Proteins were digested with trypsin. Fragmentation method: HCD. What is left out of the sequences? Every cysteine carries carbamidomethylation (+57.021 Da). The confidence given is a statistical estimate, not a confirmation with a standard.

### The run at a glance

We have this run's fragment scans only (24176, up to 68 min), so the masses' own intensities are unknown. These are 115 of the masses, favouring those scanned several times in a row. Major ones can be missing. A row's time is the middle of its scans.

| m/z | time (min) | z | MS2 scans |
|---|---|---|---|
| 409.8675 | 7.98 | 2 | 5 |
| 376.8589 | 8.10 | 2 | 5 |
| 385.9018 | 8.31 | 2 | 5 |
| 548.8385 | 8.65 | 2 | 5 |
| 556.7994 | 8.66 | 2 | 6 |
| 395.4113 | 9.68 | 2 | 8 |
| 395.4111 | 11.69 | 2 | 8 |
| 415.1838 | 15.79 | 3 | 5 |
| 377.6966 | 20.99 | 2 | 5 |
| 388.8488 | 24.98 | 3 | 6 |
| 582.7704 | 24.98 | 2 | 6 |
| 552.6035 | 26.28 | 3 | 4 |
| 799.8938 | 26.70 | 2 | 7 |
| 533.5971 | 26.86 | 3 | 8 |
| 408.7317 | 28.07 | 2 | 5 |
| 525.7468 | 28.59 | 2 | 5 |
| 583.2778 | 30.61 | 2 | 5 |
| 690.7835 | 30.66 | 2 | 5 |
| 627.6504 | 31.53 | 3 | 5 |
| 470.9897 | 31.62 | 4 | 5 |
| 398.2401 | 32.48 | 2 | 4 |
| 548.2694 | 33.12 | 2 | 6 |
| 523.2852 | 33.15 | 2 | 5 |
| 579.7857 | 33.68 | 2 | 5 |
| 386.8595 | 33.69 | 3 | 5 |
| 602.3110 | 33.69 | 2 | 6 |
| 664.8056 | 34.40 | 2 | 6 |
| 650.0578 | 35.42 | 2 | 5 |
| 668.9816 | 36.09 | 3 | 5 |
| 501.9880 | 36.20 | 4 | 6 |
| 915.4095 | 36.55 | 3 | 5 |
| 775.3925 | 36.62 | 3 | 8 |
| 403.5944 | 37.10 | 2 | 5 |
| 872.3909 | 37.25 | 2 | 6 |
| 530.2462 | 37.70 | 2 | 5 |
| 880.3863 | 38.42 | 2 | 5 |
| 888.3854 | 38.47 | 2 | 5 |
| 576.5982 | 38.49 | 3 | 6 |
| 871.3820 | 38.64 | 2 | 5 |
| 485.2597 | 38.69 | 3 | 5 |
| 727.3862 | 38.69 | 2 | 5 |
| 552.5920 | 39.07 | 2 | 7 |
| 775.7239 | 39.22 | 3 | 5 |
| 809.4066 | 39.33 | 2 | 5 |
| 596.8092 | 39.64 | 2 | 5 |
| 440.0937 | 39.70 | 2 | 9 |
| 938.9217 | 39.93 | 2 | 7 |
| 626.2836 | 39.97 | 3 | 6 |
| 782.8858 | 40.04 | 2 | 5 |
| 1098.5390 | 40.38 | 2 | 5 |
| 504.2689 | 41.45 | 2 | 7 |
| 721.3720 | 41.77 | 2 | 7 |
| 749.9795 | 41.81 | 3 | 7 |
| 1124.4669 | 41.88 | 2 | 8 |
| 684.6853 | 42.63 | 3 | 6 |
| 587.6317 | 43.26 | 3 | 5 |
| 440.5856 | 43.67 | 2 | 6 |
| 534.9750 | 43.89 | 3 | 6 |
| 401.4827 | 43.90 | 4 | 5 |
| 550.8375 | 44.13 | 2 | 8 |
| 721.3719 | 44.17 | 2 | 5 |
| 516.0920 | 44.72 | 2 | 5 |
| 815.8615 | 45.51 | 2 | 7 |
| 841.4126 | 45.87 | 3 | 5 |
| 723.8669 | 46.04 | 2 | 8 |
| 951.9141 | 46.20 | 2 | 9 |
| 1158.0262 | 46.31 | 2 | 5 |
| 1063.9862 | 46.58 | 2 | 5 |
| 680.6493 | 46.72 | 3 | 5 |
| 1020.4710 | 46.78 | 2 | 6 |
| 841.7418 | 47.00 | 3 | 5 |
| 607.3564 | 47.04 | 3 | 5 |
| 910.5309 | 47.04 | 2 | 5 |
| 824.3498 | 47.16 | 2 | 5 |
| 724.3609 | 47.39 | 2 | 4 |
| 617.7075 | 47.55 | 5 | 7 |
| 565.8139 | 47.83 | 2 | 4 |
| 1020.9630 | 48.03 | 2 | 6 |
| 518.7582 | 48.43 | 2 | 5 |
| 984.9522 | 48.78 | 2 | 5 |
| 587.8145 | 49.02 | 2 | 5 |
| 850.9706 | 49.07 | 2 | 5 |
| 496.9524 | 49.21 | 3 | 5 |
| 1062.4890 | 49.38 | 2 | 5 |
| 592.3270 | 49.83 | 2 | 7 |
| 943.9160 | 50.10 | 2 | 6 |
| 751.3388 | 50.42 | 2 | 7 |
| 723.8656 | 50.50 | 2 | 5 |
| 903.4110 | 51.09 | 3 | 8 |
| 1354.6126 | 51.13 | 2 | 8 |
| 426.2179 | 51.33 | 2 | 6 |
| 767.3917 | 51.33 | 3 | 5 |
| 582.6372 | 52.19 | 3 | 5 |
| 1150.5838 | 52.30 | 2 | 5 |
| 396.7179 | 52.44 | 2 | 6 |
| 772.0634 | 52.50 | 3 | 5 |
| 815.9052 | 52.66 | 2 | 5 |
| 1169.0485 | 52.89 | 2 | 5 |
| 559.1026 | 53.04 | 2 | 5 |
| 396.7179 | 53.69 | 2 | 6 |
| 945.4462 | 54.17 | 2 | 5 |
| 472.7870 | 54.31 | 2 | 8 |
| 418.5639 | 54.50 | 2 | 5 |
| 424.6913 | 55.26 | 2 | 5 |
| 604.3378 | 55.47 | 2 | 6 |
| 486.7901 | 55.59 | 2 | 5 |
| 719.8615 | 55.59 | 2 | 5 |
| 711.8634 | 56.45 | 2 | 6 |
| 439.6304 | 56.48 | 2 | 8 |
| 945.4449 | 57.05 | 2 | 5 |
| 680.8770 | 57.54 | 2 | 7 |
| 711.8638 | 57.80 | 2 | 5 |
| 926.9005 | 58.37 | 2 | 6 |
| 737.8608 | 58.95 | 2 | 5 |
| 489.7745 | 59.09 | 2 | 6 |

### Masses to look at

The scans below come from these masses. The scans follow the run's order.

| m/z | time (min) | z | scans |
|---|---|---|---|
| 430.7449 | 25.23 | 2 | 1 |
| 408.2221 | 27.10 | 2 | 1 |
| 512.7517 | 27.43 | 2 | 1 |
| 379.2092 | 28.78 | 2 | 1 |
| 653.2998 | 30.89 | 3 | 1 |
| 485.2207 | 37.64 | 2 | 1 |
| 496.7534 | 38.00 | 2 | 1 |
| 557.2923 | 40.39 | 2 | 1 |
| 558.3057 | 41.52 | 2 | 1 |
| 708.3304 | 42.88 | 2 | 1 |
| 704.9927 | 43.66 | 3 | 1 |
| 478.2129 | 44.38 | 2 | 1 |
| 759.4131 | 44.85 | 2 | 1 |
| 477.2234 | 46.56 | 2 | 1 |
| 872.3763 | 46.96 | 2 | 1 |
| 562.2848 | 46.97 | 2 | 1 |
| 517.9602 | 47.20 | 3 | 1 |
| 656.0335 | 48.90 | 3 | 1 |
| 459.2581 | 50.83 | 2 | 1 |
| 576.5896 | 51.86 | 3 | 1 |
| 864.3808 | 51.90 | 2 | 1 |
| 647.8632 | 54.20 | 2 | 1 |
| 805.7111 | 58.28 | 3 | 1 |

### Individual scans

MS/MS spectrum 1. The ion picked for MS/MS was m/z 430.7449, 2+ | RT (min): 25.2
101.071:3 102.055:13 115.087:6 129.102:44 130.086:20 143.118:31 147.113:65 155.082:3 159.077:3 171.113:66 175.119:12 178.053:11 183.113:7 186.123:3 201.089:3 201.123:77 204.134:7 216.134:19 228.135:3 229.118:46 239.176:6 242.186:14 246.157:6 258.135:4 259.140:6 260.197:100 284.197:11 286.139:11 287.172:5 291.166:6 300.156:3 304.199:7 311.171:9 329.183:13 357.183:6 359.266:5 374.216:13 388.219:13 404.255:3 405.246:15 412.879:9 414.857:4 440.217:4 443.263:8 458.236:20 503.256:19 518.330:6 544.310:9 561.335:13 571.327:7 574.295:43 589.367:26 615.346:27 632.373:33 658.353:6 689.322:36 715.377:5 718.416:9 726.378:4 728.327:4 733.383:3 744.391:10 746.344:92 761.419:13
Rank 1: VEAGVTR[Deamidated]K (probable, 90%)
Identified fragments: 102.055 (imm. E), 129.102 (y1-18), 130.086 (y1-17), 147.113 (y1), 201.123 (a2), 228.135 (internal-AGV), 229.118 (b2), 287.172 (y2-17), 300.156 (b3), 304.199 (y2), 329.183 (internal-AGVT), 388.219 (y3-17), 405.246 (y3), 544.310 (y5-17), 561.335 (y5), 615.346 (y6-17), 632.373 (y6), 744.391 (y7-17), 761.419 (y7)

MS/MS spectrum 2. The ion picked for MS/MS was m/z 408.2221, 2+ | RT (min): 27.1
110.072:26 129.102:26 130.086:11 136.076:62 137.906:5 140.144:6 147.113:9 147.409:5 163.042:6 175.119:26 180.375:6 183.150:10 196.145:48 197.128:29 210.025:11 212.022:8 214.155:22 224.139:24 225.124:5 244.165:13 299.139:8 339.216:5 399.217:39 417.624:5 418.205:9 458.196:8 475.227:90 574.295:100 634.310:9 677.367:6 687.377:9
Rank 1: QLVGNER (probable, 95%)
Identified fragments: 175.119 (y1), 214.155 (a2), 224.139 (b2-18), 225.124 (b2-17), 399.217 (precursor-18^2), 418.205 (y3), 458.196 (y4-17), 475.227 (y4), 574.295 (y5), 687.377 (y6)

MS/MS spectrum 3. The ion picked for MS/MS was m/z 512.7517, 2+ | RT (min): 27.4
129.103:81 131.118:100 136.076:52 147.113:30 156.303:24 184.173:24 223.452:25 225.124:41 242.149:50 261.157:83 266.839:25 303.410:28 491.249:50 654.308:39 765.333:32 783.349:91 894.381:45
Rank 1: LQEYTENK (confident, 99%)
Identified fragments: 129.103 (y1-18), 136.076 (imm. Y), 147.113 (y1), 225.124 (b2-17), 242.149 (b2), 261.157 (y2), 491.249 (y4), 654.308 (y5), 765.333 (y6-18), 783.349 (y6), 894.381 (y7-17)

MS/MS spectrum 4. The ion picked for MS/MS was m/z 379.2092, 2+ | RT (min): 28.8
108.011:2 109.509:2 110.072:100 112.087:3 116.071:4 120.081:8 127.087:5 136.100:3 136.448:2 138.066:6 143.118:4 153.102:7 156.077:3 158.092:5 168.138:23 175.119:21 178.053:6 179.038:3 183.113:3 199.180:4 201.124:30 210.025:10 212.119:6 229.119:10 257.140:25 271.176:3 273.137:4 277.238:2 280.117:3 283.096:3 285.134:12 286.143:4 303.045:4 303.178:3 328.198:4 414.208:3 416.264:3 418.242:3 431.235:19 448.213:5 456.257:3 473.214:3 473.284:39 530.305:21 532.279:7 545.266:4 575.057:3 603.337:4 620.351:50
Rank 1: HFGAGLR (probable, 95%)
Identified fragments: 110.072 (imm. H), 112.087 (imm. R-17), 120.081 (imm. F), 158.092 (y1-17), 175.119 (y1), 257.140 (a2), 271.176 (y2-17), 285.134 (b2), 328.198 (y3-17), 416.264 (y4), 456.257 (y5-17), 473.284 (y5), 620.351 (y6)

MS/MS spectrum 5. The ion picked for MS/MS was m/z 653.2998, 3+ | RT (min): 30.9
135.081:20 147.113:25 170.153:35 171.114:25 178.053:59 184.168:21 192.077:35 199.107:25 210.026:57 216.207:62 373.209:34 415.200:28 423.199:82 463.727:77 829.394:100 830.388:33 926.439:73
Rank 1: TPTENGTTETPPEETPEK (probable, 90%)
Identified fragments: 147.113 (y1), 171.114 (a2), 199.107 (b2), 373.209 (y3), 415.200 (y7^2), 463.727 (y8^2), 829.394 (y7), 926.439 (y8)

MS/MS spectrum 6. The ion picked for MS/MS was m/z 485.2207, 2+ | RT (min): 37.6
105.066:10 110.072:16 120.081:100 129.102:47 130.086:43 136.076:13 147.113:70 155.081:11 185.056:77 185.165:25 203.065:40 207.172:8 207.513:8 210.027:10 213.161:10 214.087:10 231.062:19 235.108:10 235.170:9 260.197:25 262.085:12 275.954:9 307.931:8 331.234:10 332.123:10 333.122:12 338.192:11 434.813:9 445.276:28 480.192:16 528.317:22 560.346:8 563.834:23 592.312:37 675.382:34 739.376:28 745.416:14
Rank 1: DDFM[Oxidation]NAIK (confident, 99%)
Identified fragments: 120.081 (imm. F), 129.102 (y1-18), 130.086 (y1-17), 147.113 (y1), 203.065 (a2), 231.062 (b2), 260.197 (y2), 262.085 (internal-M[Oxidation]N), 331.234 (y3), 333.122 (internal-M[Oxidation]NA), 445.276 (y4), 480.192 (internal-FM[Oxidation]NA), 528.317 (y5-64), 592.312 (y5), 675.382 (y6-64), 739.376 (y6)

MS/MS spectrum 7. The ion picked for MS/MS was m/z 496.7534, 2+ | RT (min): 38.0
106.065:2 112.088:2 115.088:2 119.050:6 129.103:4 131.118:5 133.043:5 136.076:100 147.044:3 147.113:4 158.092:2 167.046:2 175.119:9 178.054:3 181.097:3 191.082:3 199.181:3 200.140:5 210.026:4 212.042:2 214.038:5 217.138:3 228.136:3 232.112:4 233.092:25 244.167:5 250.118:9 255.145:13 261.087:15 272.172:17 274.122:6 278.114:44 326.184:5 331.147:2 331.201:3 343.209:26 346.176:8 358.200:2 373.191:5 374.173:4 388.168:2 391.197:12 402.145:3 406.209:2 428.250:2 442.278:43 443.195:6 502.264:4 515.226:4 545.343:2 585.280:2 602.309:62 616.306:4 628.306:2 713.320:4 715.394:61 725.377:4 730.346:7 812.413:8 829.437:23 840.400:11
Rank 1: YNLCVAPR (confident, 99%)
Identified fragments: 112.088 (imm. R-17), 133.043 (imm. C(cam)), 136.076 (imm. Y), 158.092 (y1-17), 175.119 (y1), 200.140 (internal-NL-28), 228.136 (internal-NL), 250.118 (a2), 255.145 (y2-17), 261.087 (b2-17), 272.172 (y2), 274.122 (internal-LC), 278.114 (b2), 326.184 (y3-17), 331.147 (internal-CVA), 343.209 (y3), 358.200 (y6^2), 373.191 (b3-18), 374.173 (b3-17), 388.168 (internal-NLC), 391.197 (b3), 442.278 (y4), 585.280 (y5-17), 602.309 (y5), 715.394 (y6), 812.413 (y7-17), 829.437 (y7)

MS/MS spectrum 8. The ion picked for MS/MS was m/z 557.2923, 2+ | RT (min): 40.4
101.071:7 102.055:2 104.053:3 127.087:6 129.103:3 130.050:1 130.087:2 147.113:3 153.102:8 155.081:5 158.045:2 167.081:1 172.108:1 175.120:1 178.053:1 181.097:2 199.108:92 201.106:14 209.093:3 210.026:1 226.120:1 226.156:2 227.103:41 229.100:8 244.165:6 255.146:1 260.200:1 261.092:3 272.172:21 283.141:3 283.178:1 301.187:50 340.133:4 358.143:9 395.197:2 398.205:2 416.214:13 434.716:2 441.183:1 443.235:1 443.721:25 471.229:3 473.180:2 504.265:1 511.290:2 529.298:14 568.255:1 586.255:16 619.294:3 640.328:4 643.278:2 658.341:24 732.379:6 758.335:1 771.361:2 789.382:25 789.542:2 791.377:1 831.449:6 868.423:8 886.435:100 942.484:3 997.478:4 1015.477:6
Rank 1: GPQVLDDELK (probable, 90%)
Identified fragments: 101.071 (imm. Q), 102.055 (imm. E), 127.087 (a2), 129.103 (y1-18), 130.087 (y1-17), 147.113 (y1), 155.081 (b2), 255.146 (a3), 260.200 (y2), 283.141 (b3), 504.265 (y4), 619.294 (y5), 732.379 (y6), 831.449 (y7), 942.484 (y8-17)

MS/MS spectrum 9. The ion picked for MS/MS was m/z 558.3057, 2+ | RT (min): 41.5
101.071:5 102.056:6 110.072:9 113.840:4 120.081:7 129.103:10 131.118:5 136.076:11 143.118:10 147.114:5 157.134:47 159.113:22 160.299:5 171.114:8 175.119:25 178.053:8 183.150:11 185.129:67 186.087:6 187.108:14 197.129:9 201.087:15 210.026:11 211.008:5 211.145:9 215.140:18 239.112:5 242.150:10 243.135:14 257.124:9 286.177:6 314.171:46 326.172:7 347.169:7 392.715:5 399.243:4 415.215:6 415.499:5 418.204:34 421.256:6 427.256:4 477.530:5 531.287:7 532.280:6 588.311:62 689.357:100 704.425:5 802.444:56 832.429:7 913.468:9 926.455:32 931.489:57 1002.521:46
Rank 1: IAELTGIAGDR (confident, 99%)
Identified fragments: 102.056 (imm. E), 143.118 (internal-GI-28), 157.134 (a2), 171.114 (internal-GI), 175.119 (y1), 185.129 (b2), 197.129 (internal-LT-18), 201.087 (internal-AE), 215.140 (internal-LT), 242.150 (internal-GIA), 243.135 (internal-EL), 286.177 (a3), 314.171 (b3), 347.169 (y3), 392.715 (y8-18^2), 418.204 (y4), 427.256 (b4), 531.287 (y5), 588.311 (y6), 689.357 (y7), 802.444 (y8), 913.468 (y9-18), 931.489 (y9), 1002.521 (y10)

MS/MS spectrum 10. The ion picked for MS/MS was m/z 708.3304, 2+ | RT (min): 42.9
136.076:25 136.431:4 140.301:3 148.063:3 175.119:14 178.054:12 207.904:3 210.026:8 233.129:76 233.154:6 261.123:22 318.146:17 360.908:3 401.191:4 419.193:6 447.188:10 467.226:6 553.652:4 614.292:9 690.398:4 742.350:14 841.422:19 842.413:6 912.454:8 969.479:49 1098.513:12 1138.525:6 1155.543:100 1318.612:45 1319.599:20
Rank 1: PYGEGAVQFYER (confident, 99%)
Identified fragments: 136.076 (imm. Y), 175.119 (y1), 233.129 (a2), 261.123 (b2), 318.146 (b3), 419.193 (a4), 447.188 (b4), 467.226 (y3), 614.292 (y4), 742.350 (y5), 841.422 (y6), 912.454 (y7), 969.479 (y8), 1098.513 (y9), 1138.525 (y10-17), 1155.543 (y10), 1318.612 (y11)

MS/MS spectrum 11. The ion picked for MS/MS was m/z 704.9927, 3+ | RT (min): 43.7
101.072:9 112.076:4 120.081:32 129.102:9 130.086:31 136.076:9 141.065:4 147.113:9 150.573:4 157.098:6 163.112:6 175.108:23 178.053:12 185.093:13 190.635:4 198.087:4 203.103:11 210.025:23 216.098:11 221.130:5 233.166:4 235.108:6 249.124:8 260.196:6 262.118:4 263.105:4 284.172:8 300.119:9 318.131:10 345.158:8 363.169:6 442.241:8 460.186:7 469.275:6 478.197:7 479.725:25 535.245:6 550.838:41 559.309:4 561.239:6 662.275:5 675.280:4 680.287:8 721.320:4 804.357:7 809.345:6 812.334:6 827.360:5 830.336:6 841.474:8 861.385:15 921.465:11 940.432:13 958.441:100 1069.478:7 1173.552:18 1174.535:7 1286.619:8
Rank 1: TTDFNTFLSQPGCTTGTHK (confident, 99%)
Identified fragments: 101.072 (imm. Q), 120.081 (imm. F), 129.102 (y1-18), 130.086 (y1-17), 147.113 (y1), 175.108 (a2), 185.093 (b2-18), 198.087 (internal-NT-18), 203.103 (b2), 216.098 (internal-NT), 221.130 (internal-TF-28), 235.108 (internal-DF-28), 249.124 (internal-TF), 262.118 (internal-FN), 263.105 (internal-DF), 284.172 (y2), 300.119 (b3-18), 318.131 (b3), 345.158 (internal-FNT-18), 363.169 (internal-FNT), 442.241 (y4), 478.197 (internal-TDFN), 479.725 (y9^2), 535.245 (y10-17^2), 561.239 (b5-18), 662.275 (b6-18), 680.287 (b6), 804.357 (y7), 809.345 (b7-18), 827.360 (b7), 861.385 (y8), 940.432 (b8), 958.441 (y9), 1069.478 (y10-17), 1173.552 (y11), 1286.619 (y12)

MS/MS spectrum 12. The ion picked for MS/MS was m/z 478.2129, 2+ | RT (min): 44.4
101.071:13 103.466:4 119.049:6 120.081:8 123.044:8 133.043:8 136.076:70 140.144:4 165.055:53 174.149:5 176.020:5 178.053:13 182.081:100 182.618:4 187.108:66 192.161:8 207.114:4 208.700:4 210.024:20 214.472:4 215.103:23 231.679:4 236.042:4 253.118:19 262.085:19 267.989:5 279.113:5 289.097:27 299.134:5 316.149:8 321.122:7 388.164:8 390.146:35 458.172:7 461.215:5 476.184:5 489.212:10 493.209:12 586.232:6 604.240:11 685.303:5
Rank 1: DVTCQVAY (confident, 99%)
Identified fragments: 101.071 (imm. Q), 133.043 (imm. C(cam)), 136.076 (imm. Y), 182.081 (y1), 187.108 (a2), 215.103 (b2), 253.118 (y2), 262.085 (internal-TC), 289.097 (internal-CQ), 316.149 (b3), 388.164 (internal-CQV), 390.146 (internal-TCQ), 458.172 (b4-18), 476.184 (b4), 489.212 (internal-VTCQ), 586.232 (b5-18), 604.240 (b5), 685.303 (b6-18)

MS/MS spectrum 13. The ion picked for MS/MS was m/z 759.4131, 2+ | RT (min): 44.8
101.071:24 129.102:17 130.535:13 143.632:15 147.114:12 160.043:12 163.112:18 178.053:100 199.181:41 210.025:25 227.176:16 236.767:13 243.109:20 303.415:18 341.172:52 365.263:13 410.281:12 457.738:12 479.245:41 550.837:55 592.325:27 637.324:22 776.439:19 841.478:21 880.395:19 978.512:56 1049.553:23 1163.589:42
Rank 1: LLQNASDALLGSSTK (confident, 99%)
Identified fragments: 101.071 (imm. Q), 129.102 (y1-18), 147.114 (y1), 199.181 (a2), 227.176 (b2), 479.245 (y5), 592.325 (y6), 637.324 (y13-18^2), 776.439 (y8), 978.512 (y10), 1049.553 (y11), 1163.589 (y12)

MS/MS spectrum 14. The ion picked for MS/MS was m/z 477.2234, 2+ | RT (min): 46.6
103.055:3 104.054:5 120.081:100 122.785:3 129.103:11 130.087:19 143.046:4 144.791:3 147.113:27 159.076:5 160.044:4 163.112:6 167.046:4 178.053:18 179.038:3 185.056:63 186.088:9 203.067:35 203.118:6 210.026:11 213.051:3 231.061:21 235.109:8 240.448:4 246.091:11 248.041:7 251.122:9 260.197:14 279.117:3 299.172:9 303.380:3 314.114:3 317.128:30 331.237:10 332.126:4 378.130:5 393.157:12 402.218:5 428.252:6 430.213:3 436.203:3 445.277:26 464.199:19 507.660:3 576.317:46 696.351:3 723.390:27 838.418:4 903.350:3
Relative to scan 6, the neutral mass is about 15.99 Da lighter. Shared peaks include that scan's b2, y1, y2, y3 and y4. Moved by the same mass: scan 6's y5 to 576.317, y6 to 723.390.
Rank 1: DDFMNAIK (confident, 99%)
Identified fragments: 104.054 (imm. M), 120.081 (imm. F), 129.103 (y1-18), 130.087 (y1-17), 147.113 (y1), 186.088 (internal-NA), 203.067 (a2), 213.051 (b2-18), 231.061 (b2), 246.091 (internal-MN), 251.122 (internal-FM-28), 260.197 (y2), 279.117 (internal-FM), 299.172 (internal-NAI), 317.128 (internal-MNA), 331.237 (y3), 378.130 (b3), 393.157 (internal-FMN), 428.252 (y4-17), 430.213 (internal-MNAI), 445.277 (y4), 464.199 (internal-FMNA), 576.317 (y5), 723.390 (y6), 838.418 (y7)

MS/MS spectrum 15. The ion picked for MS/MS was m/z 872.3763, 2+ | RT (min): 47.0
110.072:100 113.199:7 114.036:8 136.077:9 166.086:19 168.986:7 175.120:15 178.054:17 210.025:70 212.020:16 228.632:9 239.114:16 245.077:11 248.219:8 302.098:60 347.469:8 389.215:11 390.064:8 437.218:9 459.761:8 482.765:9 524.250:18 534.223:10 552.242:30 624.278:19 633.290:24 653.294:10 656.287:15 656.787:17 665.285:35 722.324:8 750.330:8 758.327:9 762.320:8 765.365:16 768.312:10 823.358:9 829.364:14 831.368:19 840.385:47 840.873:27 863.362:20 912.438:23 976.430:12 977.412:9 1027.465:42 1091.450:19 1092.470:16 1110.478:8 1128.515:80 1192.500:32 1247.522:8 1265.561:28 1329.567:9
Rank 1: DEGLHTDFACLM[Oxidation]YR (confident, 99%)
Identified fragments: 110.072 (imm. H), 136.077 (imm. Y), 175.120 (y1), 239.114 (internal-HT), 245.077 (b2), 302.098 (b3), 534.223 (b5-18), 552.242 (b5), 633.290 (y10-64^2), 653.294 (b6), 656.287 (y10-18^2), 656.787 (y10-17^2), 665.285 (y10^2), 750.330 (y12^2), 758.327 (y5), 765.365 (y6-64), 768.312 (b7), 829.364 (y6), 863.362 (precursor-18^2), 912.438 (y7-64), 976.430 (y7), 1027.465 (y8-64), 1091.450 (y8), 1128.515 (y9-64), 1192.500 (y9), 1265.561 (y10-64), 1329.567 (y10)

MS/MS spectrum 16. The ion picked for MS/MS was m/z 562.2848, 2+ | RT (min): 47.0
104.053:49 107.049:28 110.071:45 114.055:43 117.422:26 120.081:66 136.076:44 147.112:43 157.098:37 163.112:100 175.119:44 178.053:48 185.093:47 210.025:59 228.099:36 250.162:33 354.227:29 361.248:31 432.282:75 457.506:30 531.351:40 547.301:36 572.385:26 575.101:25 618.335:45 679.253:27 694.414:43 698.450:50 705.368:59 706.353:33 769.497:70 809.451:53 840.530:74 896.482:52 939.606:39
Rank 1: [Acetyl]-ANSDYVATLK (confident, 99%)
Identified fragments: 114.055 (b1), 136.076 (imm. Y), 147.112 (y1), 228.099 (b2), 361.248 (y3), 432.282 (y4), 531.351 (y5), 694.414 (y6), 809.451 (y7), 896.482 (y8)

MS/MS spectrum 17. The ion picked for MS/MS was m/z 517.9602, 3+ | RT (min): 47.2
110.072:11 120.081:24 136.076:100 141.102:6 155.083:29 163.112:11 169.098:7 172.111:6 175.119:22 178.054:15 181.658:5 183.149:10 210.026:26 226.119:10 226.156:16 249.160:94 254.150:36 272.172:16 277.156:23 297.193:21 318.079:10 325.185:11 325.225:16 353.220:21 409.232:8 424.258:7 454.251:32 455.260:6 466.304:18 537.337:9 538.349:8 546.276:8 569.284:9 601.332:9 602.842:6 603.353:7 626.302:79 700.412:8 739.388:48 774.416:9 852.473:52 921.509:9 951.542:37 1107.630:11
Rank 1: YIAPGVVLIGDAAHR (confident, 99%)
Identified fragments: 110.072 (imm. H), 136.076 (imm. Y), 141.102 (internal-AP-28), 155.083 (internal-PG), 169.098 (internal-AP), 175.119 (y1), 226.119 (internal-APG), 249.160 (a2), 254.150 (internal-PGV), 277.156 (b2), 325.185 (internal-APGV), 353.220 (internal-PGVV), 454.251 (y4), 466.304 (internal-PGVVL), 569.284 (y5), 601.332 (b6), 602.842 (y12^2), 626.302 (y6), 700.412 (b7), 739.388 (y7), 852.473 (y8), 951.542 (y9), 1107.630 (y11)

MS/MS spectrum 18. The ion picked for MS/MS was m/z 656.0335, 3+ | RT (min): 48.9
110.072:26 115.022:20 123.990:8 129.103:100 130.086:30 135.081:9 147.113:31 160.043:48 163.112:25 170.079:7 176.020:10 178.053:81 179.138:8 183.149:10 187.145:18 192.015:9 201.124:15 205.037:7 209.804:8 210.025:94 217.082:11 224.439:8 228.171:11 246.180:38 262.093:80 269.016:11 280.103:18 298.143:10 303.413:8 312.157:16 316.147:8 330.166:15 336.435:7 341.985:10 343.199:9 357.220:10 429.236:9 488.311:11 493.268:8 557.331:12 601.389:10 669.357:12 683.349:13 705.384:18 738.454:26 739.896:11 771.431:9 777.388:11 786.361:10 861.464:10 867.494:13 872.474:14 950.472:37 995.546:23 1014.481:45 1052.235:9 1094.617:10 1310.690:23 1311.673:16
Rank 1: KVDTIVDTVQEHLIEVK (confident, 99%)
Identified fragments: 110.072 (imm. H), 129.103 (y1-18), 130.086 (y1-17), 147.113 (y1), 228.171 (b2), 246.180 (y2), 312.157 (internal-DTI-18), 330.166 (internal-DTI), 343.199 (b3), 357.220 (y3-18), 429.236 (internal-VDTI), 488.311 (y4), 557.331 (b5), 601.389 (y5), 683.349 (b12^2), 705.384 (y12^2), 738.454 (y6), 739.896 (b13^2), 771.431 (b7), 861.464 (y15-17^2), 867.494 (y7), 872.474 (b8), 995.546 (y8), 1094.617 (y9), 1310.690 (y11)

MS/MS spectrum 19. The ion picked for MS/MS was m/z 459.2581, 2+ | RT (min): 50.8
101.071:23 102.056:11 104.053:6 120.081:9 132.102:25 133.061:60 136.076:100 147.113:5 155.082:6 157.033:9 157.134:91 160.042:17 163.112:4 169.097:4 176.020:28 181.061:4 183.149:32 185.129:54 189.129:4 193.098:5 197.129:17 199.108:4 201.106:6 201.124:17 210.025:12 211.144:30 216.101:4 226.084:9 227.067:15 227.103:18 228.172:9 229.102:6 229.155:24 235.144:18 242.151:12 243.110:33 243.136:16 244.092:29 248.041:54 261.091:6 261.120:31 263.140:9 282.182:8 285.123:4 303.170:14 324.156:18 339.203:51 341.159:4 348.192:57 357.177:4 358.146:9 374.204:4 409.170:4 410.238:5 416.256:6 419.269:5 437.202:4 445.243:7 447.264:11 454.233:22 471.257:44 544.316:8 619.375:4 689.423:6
Rank 1: AIYVPLQN (confident, 99%)
Identified fragments: 101.071 (imm. Q), 133.061 (y1), 136.076 (imm. Y), 157.134 (a2), 183.149 (internal-PL-28), 185.129 (b2), 197.129 (internal-VP), 211.144 (internal-PL), 235.144 (internal-YV-28), 242.151 (internal-LQ), 243.110 (y2-18), 244.092 (y2-17), 261.120 (y2), 263.140 (internal-YV), 339.203 (internal-PLQ), 348.192 (b3), 357.177 (y3-17), 374.204 (y3), 419.269 (a4), 447.264 (b4), 454.233 (y4-17), 471.257 (y4), 544.316 (b5)

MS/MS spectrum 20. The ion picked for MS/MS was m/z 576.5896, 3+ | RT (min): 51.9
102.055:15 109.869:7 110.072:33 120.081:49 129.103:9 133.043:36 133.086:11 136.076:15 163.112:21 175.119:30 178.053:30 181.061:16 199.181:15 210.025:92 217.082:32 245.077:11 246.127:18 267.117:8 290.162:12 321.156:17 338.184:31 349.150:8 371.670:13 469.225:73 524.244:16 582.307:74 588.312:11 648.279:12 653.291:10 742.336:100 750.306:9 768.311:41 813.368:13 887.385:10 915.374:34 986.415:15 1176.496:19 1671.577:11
Relative to scan 15, the neutral mass is about 15.99 Da lighter. Shared peaks include scan 15's b2, b6, b7 and y1. Shifted by that mass: scan 15's y5 to 742.336, y6 to 813.368, y9 to 1176.496.
Rank 1: DEGLHTDFACLMYR (confident, 99%)
Identified fragments: 102.055 (imm. E), 110.072 (imm. H), 120.081 (imm. F), 133.043 (imm. C(cam)), 136.076 (imm. Y), 175.119 (y1), 217.082 (a2), 245.077 (b2), 321.156 (y2-17), 338.184 (y2), 371.670 (y5^2), 469.225 (y3), 582.307 (y4), 648.279 (y10-18^2), 653.291 (b6), 742.336 (y5), 750.306 (b7-18), 768.311 (b7), 813.368 (y6), 887.385 (a8), 915.374 (b8), 986.415 (b9), 1176.496 (y9)

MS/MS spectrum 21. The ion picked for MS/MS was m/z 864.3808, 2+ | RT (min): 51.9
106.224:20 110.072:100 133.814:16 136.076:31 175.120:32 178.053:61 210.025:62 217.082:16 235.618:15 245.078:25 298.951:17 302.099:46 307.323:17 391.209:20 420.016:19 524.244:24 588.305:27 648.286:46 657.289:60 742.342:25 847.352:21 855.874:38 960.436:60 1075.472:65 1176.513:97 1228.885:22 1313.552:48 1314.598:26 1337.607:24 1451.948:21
Rank 1: DEGLHTDFACLM[Oxidation]FR (likely, 80%) / DEGLHTDFACLMYR (unlikely, 10%)
Identified fragments under the best match: 110.072 (imm. H), 175.120 (y1), 217.082 (a2), 245.078 (b2), 302.099 (b3), 648.286 (y10-18^2), 657.289 (y10^2), 742.342 (y5), 855.874 (precursor-17^2), 960.436 (y7), 1075.472 (y8), 1176.513 (y9), 1313.552 (y10)

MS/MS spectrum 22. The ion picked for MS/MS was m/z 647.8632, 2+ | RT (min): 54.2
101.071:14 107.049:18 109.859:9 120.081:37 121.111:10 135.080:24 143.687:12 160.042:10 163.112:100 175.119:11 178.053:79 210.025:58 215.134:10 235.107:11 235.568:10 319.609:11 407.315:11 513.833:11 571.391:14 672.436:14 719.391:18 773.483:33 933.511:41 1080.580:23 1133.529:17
Rank 1: LTFCTTGILLR (confident, 99%)
Identified fragments: 120.081 (imm. F), 175.119 (y1), 571.391 (y5), 672.436 (y6), 773.483 (y7), 933.511 (y8), 1080.580 (y9)

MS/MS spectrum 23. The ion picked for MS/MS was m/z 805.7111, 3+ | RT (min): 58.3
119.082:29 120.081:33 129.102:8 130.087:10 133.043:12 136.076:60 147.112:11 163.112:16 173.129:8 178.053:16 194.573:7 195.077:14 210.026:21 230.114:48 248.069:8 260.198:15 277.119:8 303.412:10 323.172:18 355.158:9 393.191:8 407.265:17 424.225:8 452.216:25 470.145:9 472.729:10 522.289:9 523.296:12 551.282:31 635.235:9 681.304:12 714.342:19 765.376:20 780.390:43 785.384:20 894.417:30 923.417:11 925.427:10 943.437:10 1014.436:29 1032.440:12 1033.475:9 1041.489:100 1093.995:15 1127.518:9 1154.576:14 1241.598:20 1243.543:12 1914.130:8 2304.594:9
Rank 1: TQPPQEVYACSIFENEDFLK (confident, 99%)
Identified fragments: 120.081 (imm. F), 129.102 (y1-18), 130.087 (y1-17), 133.043 (imm. C(cam)), 136.076 (imm. Y), 147.112 (y1), 230.114 (b2), 248.069 (internal-CS), 260.198 (y2), 277.119 (internal-FE), 323.172 (internal-QPP), 355.158 (internal-PQE), 407.265 (y3), 424.225 (b4), 452.216 (internal-PPQE), 522.289 (y4), 551.282 (internal-PPQEV), 714.342 (internal-PPQEVY), 765.376 (y6), 780.390 (b7), 894.417 (y7), 923.417 (y15-18^2), 925.427 (b8-18), 943.437 (b8), 1041.489 (y8), 1154.576 (y9), 1241.598 (y10), 1243.543 (b11-18)

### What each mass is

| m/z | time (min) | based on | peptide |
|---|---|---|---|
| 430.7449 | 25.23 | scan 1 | VEAGVTR[Deamidated]K |
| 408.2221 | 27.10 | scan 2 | QLVGNER |
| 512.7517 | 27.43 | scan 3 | LQEYTENK |
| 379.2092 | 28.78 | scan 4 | HFGAGLR |
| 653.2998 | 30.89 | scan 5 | TPTENGTTETPPEETPEK |
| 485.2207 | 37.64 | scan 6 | DDFM[Oxidation]NAIK |
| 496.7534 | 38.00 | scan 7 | YNLCVAPR |
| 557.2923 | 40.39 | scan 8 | GPQVLDDELK |
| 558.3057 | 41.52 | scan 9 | IAELTGIAGDR |
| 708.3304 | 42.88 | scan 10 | PYGEGAVQFYER |
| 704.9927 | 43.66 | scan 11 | TTDFNTFLSQPGCTTGTHK |
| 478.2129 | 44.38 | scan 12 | DVTCQVAY |
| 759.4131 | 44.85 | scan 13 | LLQNASDALLGSSTK |
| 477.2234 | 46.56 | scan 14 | DDFMNAIK |
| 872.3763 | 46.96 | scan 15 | DEGLHTDFACLM[Oxidation]YR |
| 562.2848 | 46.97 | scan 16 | [Acetyl]-ANSDYVATLK |
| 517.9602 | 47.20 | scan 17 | YIAPGVVLIGDAAHR |
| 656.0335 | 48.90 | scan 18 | KVDTIVDTVQEHLIEVK |
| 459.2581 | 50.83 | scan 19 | AIYVPLQN |
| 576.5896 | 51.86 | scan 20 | DEGLHTDFACLMYR |
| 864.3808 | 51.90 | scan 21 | DEGLHTDFACLM[Oxidation]FR (uncertain) |
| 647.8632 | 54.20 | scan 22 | LTFCTTGILLR |
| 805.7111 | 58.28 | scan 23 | TQPPQEVYACSIFENEDFLK |